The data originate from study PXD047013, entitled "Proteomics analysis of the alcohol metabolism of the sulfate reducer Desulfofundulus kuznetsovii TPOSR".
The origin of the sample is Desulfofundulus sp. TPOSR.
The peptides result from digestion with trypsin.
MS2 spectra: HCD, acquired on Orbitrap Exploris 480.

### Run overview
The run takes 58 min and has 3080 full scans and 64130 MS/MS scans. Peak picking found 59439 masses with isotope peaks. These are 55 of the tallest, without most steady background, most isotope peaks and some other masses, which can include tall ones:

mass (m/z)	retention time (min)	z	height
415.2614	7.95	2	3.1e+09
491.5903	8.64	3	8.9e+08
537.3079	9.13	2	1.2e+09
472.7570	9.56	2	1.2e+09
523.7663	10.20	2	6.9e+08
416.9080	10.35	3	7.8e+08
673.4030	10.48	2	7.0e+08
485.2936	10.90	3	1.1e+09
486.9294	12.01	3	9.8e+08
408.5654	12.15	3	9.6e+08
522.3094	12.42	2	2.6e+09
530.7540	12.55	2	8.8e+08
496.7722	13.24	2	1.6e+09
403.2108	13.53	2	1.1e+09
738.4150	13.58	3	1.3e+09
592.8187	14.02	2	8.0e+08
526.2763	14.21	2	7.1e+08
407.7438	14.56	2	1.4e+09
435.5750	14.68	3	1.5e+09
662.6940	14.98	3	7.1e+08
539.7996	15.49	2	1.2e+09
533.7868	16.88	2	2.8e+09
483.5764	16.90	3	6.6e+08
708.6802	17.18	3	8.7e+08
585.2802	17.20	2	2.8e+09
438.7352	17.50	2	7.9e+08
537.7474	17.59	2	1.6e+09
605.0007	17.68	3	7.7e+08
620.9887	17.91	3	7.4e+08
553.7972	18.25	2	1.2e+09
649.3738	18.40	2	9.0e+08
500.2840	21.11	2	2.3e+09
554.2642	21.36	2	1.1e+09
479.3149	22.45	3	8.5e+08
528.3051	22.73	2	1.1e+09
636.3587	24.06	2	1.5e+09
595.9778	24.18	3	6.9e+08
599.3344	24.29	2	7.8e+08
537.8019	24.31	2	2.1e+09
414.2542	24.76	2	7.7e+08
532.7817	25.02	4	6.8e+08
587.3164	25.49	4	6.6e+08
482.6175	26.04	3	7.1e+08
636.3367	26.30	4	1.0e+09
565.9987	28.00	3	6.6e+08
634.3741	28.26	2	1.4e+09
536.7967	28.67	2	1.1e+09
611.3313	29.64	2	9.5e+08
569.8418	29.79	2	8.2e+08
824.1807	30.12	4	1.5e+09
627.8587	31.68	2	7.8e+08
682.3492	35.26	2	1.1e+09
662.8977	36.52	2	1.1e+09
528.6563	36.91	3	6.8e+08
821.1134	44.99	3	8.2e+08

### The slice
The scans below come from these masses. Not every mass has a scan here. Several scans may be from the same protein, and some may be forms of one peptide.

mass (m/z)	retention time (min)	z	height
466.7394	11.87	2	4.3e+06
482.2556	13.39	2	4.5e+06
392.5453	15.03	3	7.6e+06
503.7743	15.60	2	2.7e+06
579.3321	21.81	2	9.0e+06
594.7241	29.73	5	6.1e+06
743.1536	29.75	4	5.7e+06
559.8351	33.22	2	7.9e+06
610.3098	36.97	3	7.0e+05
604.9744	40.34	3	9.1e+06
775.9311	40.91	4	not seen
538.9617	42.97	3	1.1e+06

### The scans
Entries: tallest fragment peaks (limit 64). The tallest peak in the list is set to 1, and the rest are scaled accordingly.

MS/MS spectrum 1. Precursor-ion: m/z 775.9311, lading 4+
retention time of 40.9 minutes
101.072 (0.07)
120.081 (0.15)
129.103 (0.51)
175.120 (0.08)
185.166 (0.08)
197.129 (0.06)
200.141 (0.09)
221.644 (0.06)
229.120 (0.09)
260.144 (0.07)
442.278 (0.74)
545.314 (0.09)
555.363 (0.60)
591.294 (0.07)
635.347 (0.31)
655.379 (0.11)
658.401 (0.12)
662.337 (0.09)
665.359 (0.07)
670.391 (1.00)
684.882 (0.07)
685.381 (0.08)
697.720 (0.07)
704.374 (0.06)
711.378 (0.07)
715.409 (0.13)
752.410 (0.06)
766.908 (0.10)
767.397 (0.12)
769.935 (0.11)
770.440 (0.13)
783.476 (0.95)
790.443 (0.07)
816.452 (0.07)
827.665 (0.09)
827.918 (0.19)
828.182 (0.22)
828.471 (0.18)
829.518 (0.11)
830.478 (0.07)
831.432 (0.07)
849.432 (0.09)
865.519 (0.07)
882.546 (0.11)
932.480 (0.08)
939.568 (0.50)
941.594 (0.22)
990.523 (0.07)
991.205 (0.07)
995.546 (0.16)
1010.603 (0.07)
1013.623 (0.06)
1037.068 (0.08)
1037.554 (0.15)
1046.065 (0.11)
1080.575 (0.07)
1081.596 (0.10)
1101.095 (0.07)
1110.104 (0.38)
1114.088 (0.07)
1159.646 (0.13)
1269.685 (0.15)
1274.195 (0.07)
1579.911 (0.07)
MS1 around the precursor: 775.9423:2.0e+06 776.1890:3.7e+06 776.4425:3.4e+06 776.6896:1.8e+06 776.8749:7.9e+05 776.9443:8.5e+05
Plausible peptides:
1) M[Oxidation]KSALIGLLAET[Dehydrated]SLHPGSGQTAGVIDLPVAR, 10%
2) MKSALIGLLAE[Dehydrated]TSLHP[Oxidation]GSGQTAGVIDLPVAR, 5%
3) M[Oxidation]KSALIGLLAETS[Dehydrated]LHPGSGQTAGVIDLPVAR, 5%
4) M[Oxidation]KSALIGLLAETSLHPGS[Dehydrated]GQTAGVIDLPVAR, 5%
Marked peaks for the leading candidate:
y6	670.391
y7	783.476
y4	442.278
y5	555.363
y9	939.568
b21++	1046.065
y8	882.546
internal-ID	229.120
y1	175.120
y8-NH3	865.519
imm(Q)	101.072
b8	830.478
y10	1010.603
internal-PV	197.129
y4++	221.644

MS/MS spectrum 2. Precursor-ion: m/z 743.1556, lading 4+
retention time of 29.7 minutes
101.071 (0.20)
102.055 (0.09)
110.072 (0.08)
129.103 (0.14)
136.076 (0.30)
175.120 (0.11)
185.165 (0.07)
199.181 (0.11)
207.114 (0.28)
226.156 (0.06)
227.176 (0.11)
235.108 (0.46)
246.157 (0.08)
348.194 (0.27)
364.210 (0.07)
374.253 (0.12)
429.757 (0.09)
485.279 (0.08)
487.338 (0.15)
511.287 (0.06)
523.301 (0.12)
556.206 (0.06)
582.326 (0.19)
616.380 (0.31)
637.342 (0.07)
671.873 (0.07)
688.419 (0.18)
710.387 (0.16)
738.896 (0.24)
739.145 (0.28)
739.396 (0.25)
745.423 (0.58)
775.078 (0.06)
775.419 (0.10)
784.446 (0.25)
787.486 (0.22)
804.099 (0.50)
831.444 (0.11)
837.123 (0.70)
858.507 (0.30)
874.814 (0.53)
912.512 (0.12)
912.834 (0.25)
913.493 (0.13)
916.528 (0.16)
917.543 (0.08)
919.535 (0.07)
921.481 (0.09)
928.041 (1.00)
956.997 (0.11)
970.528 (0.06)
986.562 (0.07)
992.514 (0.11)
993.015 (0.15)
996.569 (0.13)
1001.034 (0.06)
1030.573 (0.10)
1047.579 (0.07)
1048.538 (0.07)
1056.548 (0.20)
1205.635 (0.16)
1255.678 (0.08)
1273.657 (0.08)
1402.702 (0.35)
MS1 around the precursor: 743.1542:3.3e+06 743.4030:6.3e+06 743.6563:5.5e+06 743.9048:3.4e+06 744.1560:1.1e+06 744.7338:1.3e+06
Plausible peptides:
1) YAILVSDDTHPETLLTLGHLNHVVRR, 90%
Marked peaks:
y16++	928.041
y22+++	837.123
y23+++	874.814
y21+++	804.099
b2	235.108
imm(Y)	136.076
p-NH3++++ isotope	739.145
a2	207.114
b3	348.194
p-NH3++++ 2nd isotope	739.396
p-NH3++++	738.896
y21++	1205.635
y17++	996.569
y24+++	912.512
y1	175.120
internal-IL-CO	199.181
internal-IL	227.176
imm(E)	102.055
imm(H)	110.072
y16-NH3++	919.535
y20+++	775.078

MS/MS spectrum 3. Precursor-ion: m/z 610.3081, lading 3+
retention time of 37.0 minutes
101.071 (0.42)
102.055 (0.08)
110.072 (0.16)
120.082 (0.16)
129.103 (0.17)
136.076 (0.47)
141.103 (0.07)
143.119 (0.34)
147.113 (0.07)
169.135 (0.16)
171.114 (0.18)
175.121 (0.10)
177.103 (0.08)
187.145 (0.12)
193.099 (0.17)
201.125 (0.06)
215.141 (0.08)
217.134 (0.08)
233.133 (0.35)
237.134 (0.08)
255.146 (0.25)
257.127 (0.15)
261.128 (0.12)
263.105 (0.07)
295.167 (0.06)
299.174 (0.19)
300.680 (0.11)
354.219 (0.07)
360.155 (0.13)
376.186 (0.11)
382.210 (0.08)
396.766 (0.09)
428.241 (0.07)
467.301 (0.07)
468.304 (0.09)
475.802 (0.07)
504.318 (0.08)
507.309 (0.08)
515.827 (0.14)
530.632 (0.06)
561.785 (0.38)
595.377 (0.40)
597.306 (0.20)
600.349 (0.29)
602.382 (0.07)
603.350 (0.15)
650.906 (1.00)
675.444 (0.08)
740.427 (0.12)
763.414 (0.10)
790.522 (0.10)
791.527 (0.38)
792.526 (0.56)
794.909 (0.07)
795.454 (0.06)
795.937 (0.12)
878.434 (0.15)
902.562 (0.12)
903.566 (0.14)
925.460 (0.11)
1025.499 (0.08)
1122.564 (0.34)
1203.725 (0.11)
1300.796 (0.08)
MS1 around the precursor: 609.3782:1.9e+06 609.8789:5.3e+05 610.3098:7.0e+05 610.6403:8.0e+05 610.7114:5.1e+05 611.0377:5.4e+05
Plausible peptides:
1) M[Oxidation]LFDLAPFN[Deamidated]YPEKAR, 99%
Marked peaks:
imm(Y)	136.076
y9++	561.785
a2	233.133
y9	1122.564
y5	600.349
y10++	597.306
imm(F)	120.082
y7	878.434
internal-PFN[Deamidated]	360.155
b2	261.128
internal-LFD	376.186
y5++	300.680
y6	763.414
y1	175.121
y8	1025.499
y6++	382.210
imm(E)	102.055

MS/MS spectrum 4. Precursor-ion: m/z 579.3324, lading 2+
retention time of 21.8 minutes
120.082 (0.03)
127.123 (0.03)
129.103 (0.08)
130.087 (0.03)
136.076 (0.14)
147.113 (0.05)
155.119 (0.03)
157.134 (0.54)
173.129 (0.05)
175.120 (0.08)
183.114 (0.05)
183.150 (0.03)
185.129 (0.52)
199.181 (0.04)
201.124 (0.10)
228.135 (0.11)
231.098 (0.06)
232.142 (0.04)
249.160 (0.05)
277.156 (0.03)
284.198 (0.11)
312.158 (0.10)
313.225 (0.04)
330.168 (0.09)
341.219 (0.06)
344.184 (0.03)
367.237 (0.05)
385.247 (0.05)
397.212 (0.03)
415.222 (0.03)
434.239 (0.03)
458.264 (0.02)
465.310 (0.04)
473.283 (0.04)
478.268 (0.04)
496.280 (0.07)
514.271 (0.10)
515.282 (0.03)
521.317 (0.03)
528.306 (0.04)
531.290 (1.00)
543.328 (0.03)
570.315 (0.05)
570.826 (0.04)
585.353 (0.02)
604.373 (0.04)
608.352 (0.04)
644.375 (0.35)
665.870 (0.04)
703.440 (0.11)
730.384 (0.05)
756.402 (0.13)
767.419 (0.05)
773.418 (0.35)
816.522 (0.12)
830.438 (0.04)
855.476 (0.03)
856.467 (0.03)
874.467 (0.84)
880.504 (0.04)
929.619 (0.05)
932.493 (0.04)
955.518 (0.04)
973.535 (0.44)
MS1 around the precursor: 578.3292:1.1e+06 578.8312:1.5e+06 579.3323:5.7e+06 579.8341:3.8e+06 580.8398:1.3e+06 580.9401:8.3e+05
Plausible peptides:
1) AIVTEIPGTTR, 99%
Marked peaks:
y5	531.290
y8	874.467
a2	157.134
b2	185.129
y9	973.535
y6	644.375
y7	773.418
b3	284.198
internal-VTE-H2O	312.158
internal-VT	201.124
internal-VTE	330.168
y1	175.120
b5-H2O	496.280
internal-TE	231.098
internal-VT-H2O	183.114
b4-H2O	367.237
internal-VT-CO	173.129
b4	385.247
y9-H2O	955.518
y9-H2O++	478.268
y4	434.239
internal-TEI	344.184
internal-EIPG	397.212
Likely also present: GGLLLVKETVK, charge 2, m/z 578.87; its peaks: y1 147.113, b3 228.135, b4 341.219, y5 604.373, y6 703.440, y7 816.522

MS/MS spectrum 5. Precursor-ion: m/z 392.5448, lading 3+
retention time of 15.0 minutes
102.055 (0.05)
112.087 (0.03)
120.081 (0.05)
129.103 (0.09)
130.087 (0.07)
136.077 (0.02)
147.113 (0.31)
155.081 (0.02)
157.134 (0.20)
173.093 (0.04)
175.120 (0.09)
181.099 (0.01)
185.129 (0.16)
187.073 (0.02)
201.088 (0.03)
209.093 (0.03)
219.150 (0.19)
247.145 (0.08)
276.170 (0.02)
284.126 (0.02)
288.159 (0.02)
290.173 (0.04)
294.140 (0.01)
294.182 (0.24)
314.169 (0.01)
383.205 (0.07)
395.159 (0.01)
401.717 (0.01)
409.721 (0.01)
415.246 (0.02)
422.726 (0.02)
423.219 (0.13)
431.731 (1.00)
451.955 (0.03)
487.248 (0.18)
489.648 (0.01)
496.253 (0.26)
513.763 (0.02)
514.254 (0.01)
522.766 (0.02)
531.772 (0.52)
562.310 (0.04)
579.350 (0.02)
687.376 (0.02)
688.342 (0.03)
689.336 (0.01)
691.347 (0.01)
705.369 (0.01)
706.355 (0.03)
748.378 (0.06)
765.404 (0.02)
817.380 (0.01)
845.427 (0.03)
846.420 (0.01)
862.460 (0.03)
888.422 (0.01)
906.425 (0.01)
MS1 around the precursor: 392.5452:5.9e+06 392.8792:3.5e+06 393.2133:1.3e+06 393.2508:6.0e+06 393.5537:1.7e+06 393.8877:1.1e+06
Plausible peptides:
1) LAEPGEFTRR, 99%
Marked peaks:
y7++	431.731
y9++	531.772
y8++	496.253
a2	157.134
y8-H2O++	487.248
b2	185.129
y7-NH3++	423.219
y1	175.120
y6++	383.205
y6-NH3	748.378
imm(E)	102.055
imm(F)	120.081
internal-AE-CO	173.093
y4-NH3	562.310
y4++	290.173
internal-AE	201.088
y7	862.460
imm(R-NH3)	112.087
y7-NH3	845.427
internal-PGEFTR	688.342
internal-PG	155.081
y6	765.404
y3-NH3	415.246
y7-H2O++	422.726
y7+++	288.159
internal-GE	187.073
internal-EPG	284.126
y9-H2O++	522.766
b3	314.169

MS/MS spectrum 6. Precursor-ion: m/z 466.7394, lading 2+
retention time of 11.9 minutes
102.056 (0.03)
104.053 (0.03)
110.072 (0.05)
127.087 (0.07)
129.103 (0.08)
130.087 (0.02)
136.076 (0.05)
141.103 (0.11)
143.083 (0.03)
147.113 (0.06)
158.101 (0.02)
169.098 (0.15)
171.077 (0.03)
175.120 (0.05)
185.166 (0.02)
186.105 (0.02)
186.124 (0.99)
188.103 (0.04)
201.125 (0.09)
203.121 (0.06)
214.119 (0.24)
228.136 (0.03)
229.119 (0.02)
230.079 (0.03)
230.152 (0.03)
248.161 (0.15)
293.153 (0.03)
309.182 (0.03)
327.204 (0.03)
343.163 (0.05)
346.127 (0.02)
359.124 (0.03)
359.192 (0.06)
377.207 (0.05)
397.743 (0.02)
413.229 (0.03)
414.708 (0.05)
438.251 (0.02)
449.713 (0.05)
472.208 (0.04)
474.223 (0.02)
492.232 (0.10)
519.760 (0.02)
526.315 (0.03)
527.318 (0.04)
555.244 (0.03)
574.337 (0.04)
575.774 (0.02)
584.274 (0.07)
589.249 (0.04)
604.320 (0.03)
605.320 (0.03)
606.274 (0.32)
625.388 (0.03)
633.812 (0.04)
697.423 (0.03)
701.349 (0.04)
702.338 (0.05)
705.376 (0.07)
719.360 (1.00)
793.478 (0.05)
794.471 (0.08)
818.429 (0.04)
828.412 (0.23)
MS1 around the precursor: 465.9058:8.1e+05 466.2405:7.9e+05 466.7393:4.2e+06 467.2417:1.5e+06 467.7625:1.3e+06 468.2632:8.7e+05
Plausible peptides:
1) NVLNDETK, 99%
Marked peaks:
y6	719.360
a2	186.124
y5	606.274
b2	214.119
y2	248.161
y4	492.232
y1-H2O	129.103
y3-H2O	359.192
y1	147.113
y3	377.207
internal-LND	343.163
y6-NH3	702.338
y7	818.429
y5-NH3	589.249
y6-H2O	701.349
internal-LNDE	472.208
imm(E)	102.056
internal-NDE	359.124
internal-LN	228.136
internal-ND	230.079
y2-H2O	230.152
b3	327.204
y1-NH3	130.087
y4-H2O	474.223
internal-DET	346.127

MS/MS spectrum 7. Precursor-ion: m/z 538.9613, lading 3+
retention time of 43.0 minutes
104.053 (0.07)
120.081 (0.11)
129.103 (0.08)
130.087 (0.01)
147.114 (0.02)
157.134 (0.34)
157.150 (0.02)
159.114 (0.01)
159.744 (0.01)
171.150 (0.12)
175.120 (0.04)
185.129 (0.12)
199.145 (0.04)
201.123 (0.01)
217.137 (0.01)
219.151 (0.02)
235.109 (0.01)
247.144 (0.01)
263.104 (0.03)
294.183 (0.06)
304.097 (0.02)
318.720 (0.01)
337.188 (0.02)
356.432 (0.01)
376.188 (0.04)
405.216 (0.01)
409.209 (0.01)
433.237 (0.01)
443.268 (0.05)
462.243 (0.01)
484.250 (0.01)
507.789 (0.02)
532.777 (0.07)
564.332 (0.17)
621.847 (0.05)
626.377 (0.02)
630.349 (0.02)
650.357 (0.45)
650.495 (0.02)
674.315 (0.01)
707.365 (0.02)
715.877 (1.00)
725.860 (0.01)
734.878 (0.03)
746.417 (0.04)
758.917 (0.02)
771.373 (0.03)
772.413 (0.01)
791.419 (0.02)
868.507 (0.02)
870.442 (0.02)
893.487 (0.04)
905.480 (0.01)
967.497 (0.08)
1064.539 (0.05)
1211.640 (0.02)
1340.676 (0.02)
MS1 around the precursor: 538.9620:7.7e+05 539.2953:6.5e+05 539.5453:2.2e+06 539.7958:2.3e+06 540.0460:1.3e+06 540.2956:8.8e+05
Plausible peptides:
1) AIMGDLEELLRQAR, 99%
Marked peaks:
y12++	715.877
y11++	650.357
a2	157.134
y9++	564.332
b2	185.129
imm(M)	104.053
y10++	621.847
y7++	443.268
y1	175.120
internal-MGD	304.097
y12-NH3++	707.365
y8++	507.789
y5-NH3	626.377
y7-NH3	868.507
y13++	772.413
Likely also present: VVFDLIKEFPPDAFKDFK, charge 4, m/z 539.54; its peaks: y1 147.114, b2 199.145, y2 294.183, y3 409.209, y7 870.442, y8 967.497, y9 1064.539

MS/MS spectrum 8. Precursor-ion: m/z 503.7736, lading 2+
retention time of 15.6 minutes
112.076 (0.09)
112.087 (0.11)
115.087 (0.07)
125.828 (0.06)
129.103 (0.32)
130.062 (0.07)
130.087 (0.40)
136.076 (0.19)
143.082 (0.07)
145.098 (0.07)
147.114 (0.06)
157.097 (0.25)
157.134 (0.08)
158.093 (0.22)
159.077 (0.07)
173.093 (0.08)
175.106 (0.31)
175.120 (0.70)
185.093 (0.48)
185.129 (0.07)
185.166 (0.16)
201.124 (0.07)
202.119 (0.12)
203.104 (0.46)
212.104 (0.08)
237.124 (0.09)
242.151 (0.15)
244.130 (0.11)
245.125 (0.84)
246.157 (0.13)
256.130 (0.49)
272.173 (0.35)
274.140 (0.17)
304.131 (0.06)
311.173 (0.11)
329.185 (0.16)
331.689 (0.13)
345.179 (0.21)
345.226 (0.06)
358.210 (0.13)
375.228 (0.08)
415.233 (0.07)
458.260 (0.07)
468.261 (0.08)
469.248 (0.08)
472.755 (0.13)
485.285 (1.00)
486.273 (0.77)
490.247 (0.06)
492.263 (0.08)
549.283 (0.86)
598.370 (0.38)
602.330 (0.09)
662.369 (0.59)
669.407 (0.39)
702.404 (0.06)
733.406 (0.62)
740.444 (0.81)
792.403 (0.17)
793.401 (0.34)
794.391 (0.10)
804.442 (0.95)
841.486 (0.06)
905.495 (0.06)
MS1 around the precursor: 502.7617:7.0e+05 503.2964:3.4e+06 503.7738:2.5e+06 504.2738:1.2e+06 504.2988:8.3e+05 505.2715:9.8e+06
Plausible peptides:
1) TTAALGM[Oxidation]GLR, 99%
Marked peaks:
y5-CH4SO	485.285
y8	804.442
y5	549.283
y8-CH4SO	740.444
y1	175.120
y7	733.406
y6	662.369
b3-H2O	256.130
b2-H2O	185.093
b2	203.104
y7-CH4SO	669.407
y6-CH4SO	598.370
a2	175.106
y1-NH3	158.093
b4	345.179
b3	274.140
internal-ALG	242.151
y6++	331.689
imm(R-NH3)	112.087
internal-TAA	244.130
y4	492.263
internal-AL-CO	157.134
internal-TA	173.093
internal-TA-CO	145.098
internal-AA	143.082
internal-AL	185.129
internal-AA-CO	115.087
b5	458.260
y9	905.495
y3	345.226

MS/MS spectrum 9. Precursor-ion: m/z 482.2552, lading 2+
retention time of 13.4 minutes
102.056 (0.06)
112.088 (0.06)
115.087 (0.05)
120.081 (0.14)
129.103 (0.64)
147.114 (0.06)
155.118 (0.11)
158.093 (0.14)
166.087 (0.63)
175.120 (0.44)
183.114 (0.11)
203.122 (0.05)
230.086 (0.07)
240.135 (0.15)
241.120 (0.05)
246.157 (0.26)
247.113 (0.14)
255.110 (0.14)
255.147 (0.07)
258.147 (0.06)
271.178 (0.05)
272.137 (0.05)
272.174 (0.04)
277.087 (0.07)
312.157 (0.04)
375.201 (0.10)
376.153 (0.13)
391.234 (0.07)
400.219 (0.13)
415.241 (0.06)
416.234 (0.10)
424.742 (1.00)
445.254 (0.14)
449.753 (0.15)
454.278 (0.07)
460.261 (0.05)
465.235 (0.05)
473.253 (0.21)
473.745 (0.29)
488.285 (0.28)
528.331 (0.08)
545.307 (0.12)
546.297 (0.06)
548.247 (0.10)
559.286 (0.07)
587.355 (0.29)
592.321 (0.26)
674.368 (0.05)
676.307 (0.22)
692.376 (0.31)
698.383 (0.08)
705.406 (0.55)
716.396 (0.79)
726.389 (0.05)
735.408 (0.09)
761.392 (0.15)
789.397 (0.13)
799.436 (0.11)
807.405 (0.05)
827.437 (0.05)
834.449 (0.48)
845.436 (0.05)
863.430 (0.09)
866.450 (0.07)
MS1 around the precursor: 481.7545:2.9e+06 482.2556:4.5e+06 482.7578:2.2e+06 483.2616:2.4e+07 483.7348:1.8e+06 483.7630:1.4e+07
Plausible peptides:
1) VM[Oxidation]EVIEAR as its M+1 isotope, 99%
Marked peaks:
y6	716.396
y1	175.120
y5	587.355
y4	488.285
y2	246.157
p-CH4SO++	449.753
y1-NH3	158.093
b2	247.113
b3	376.153
b2-CH4SO	183.114
y7-CH4SO	799.436
y3	375.201
y7	863.430
y6-H2O	698.383
imm(R-NH3)	112.088
imm(E)	102.056
b3-CH4SO	312.157

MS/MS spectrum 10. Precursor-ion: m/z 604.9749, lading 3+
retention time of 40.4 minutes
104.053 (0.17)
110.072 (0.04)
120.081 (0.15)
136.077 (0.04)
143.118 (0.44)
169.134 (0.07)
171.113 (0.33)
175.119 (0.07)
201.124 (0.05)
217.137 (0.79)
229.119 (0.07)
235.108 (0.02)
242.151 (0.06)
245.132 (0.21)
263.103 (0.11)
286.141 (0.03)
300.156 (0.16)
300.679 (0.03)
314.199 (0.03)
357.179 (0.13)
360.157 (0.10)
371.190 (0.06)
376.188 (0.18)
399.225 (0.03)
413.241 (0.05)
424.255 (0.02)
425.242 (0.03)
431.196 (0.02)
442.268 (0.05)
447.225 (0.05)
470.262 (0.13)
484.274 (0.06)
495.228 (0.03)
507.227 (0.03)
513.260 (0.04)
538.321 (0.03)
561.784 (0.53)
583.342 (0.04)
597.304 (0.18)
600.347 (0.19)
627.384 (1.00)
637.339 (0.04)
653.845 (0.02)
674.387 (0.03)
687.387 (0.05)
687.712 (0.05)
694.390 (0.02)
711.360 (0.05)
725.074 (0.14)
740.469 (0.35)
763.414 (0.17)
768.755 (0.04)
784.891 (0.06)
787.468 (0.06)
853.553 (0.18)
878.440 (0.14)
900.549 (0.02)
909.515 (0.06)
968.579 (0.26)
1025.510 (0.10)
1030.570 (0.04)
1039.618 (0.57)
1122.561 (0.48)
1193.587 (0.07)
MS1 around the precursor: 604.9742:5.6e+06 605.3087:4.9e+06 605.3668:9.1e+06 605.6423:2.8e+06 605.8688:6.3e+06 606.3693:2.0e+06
Relative to scan 3, the neutral mass is about 16.00 Da lighter. Recurring here: that scan's y5, y5++, y6, y7, y8, y9, y9++ and y10++. Moved by the same mass: scan 3's b2 to 245.132.
Plausible peptides:
1) MLFDLAPFN[Deamidated]YPEKAR, 99%
Marked peaks:
a2	217.137
y9++	561.784
y9	1122.561
b2	245.132
y5	600.347
internal-LFD	376.188
y10++	597.304
imm(M)	104.053
y6	763.414
internal-DLA	300.156
imm(F)	120.081
y7	878.440
y8	1025.510
internal-PFN[Deamidated]	360.157
y10	1193.587
y1	175.119
y13++	784.891
y12++	711.360
internal-FDLA	447.225
y8++	513.260
imm(Y)	136.077
b4	507.227
y5++	300.679
internal-APFN[Deamidated]	431.196
y11++	653.845

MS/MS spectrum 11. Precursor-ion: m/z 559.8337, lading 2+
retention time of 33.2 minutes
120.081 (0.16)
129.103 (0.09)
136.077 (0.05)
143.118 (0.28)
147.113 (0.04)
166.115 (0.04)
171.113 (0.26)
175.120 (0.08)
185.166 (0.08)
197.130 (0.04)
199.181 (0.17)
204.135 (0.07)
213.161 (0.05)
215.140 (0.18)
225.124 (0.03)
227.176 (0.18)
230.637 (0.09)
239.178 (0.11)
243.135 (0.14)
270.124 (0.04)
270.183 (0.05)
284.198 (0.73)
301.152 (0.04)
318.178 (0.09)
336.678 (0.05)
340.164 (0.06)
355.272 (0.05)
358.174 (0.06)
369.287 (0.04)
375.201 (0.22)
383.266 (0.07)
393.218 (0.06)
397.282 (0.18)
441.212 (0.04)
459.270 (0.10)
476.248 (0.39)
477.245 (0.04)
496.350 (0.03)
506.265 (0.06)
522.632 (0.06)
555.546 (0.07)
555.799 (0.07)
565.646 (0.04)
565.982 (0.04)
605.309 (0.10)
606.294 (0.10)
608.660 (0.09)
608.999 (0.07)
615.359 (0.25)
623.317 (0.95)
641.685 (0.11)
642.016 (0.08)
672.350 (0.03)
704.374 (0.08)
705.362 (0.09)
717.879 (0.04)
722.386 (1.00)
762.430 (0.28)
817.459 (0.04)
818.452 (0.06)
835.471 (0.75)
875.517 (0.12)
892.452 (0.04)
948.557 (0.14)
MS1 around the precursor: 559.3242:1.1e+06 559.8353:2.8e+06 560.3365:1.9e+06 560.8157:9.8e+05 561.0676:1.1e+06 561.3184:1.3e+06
Plausible peptides:
1) GLILVFTGNGK, 99%
Marked peaks:
y7	722.386
y6	623.317
y8	835.471
b3	284.198
y5	476.248
a2	143.118
b2	171.113
y4	375.201
b4	397.282
internal-LI	227.176
internal-LI-CO	199.181
imm(F)	120.081
y9	948.557
y6-NH3	606.294
y6-H2O	605.309
y1-H2O	129.103
y3	318.178
y7-NH3	705.362
y7-H2O	704.374
internal-LV-CO	185.166
y2	204.135
y4-NH3	358.174
y8-NH3	818.452
internal-LV	213.161
a4	369.287
y1	147.113
y8-H2O	817.459
y3-NH3	301.152
b5	496.350

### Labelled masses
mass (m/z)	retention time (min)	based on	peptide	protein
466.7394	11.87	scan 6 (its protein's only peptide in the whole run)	NVLNDETK	cmr4 (rests on one peptide)
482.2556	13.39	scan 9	VM[Oxidation]EVIEAR as its M+1 isotope	ade
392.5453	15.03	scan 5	LAEPGEFTRR	mnmE
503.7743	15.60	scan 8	TTAALGM[Oxidation]GLR	Cob(I)alamin adenosyltransferase (A0A1M6HV51)
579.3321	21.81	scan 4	AIVTEIPGTTR	mnmE
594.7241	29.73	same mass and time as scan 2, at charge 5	YAILVSDDTHPETLLTLGHLNHVVRR	ade
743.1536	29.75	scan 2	YAILVSDDTHPETLLTLGHLNHVVRR	ade
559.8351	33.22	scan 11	GLILVFTGNGK	Cob(I)alamin adenosyltransferase (A0A1M6HV51)
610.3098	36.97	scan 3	M[Oxidation]LFDLAPFN[Deamidated]YPEKAR	ade
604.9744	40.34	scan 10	MLFDLAPFN[Deamidated]YPEKAR	ade
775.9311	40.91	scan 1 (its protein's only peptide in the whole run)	M[Oxidation]KSALIGLLAET[Dehydrated]SLHPGSGQTAGVIDLPVAR (only a guess)	cmr4, if the peptide is right (rests on one peptide)
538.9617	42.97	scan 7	AIMGDLEELLRQAR	mnmE

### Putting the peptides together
- Scans 2, 3, 9 and 10: 3 peptides of Adenine deaminase (ade, A0A1M6IH43, Desulfofundulus thermosubterraneus). These scans cover residues 282-307, 374-388 and 416-423 of its 601 residues.
- Scans 4, 5 and 7: 3 peptides of tRNA modification GTPase MnmE (mnmE, A0A1M6D2D5, Desulfofundulus thermosubterraneus). These scans cover residues 111-120, 201-214 and 248-258 of its 461 residues.
- Scans 8 and 11: 2 peptides of Cob(I)alamin adenosyltransferase (SAMN02745219_02116, A0A1M6HV51, Desulfofundulus thermosubterraneus). These scans cover residues 6-16 and 19-28 of its 177 residues.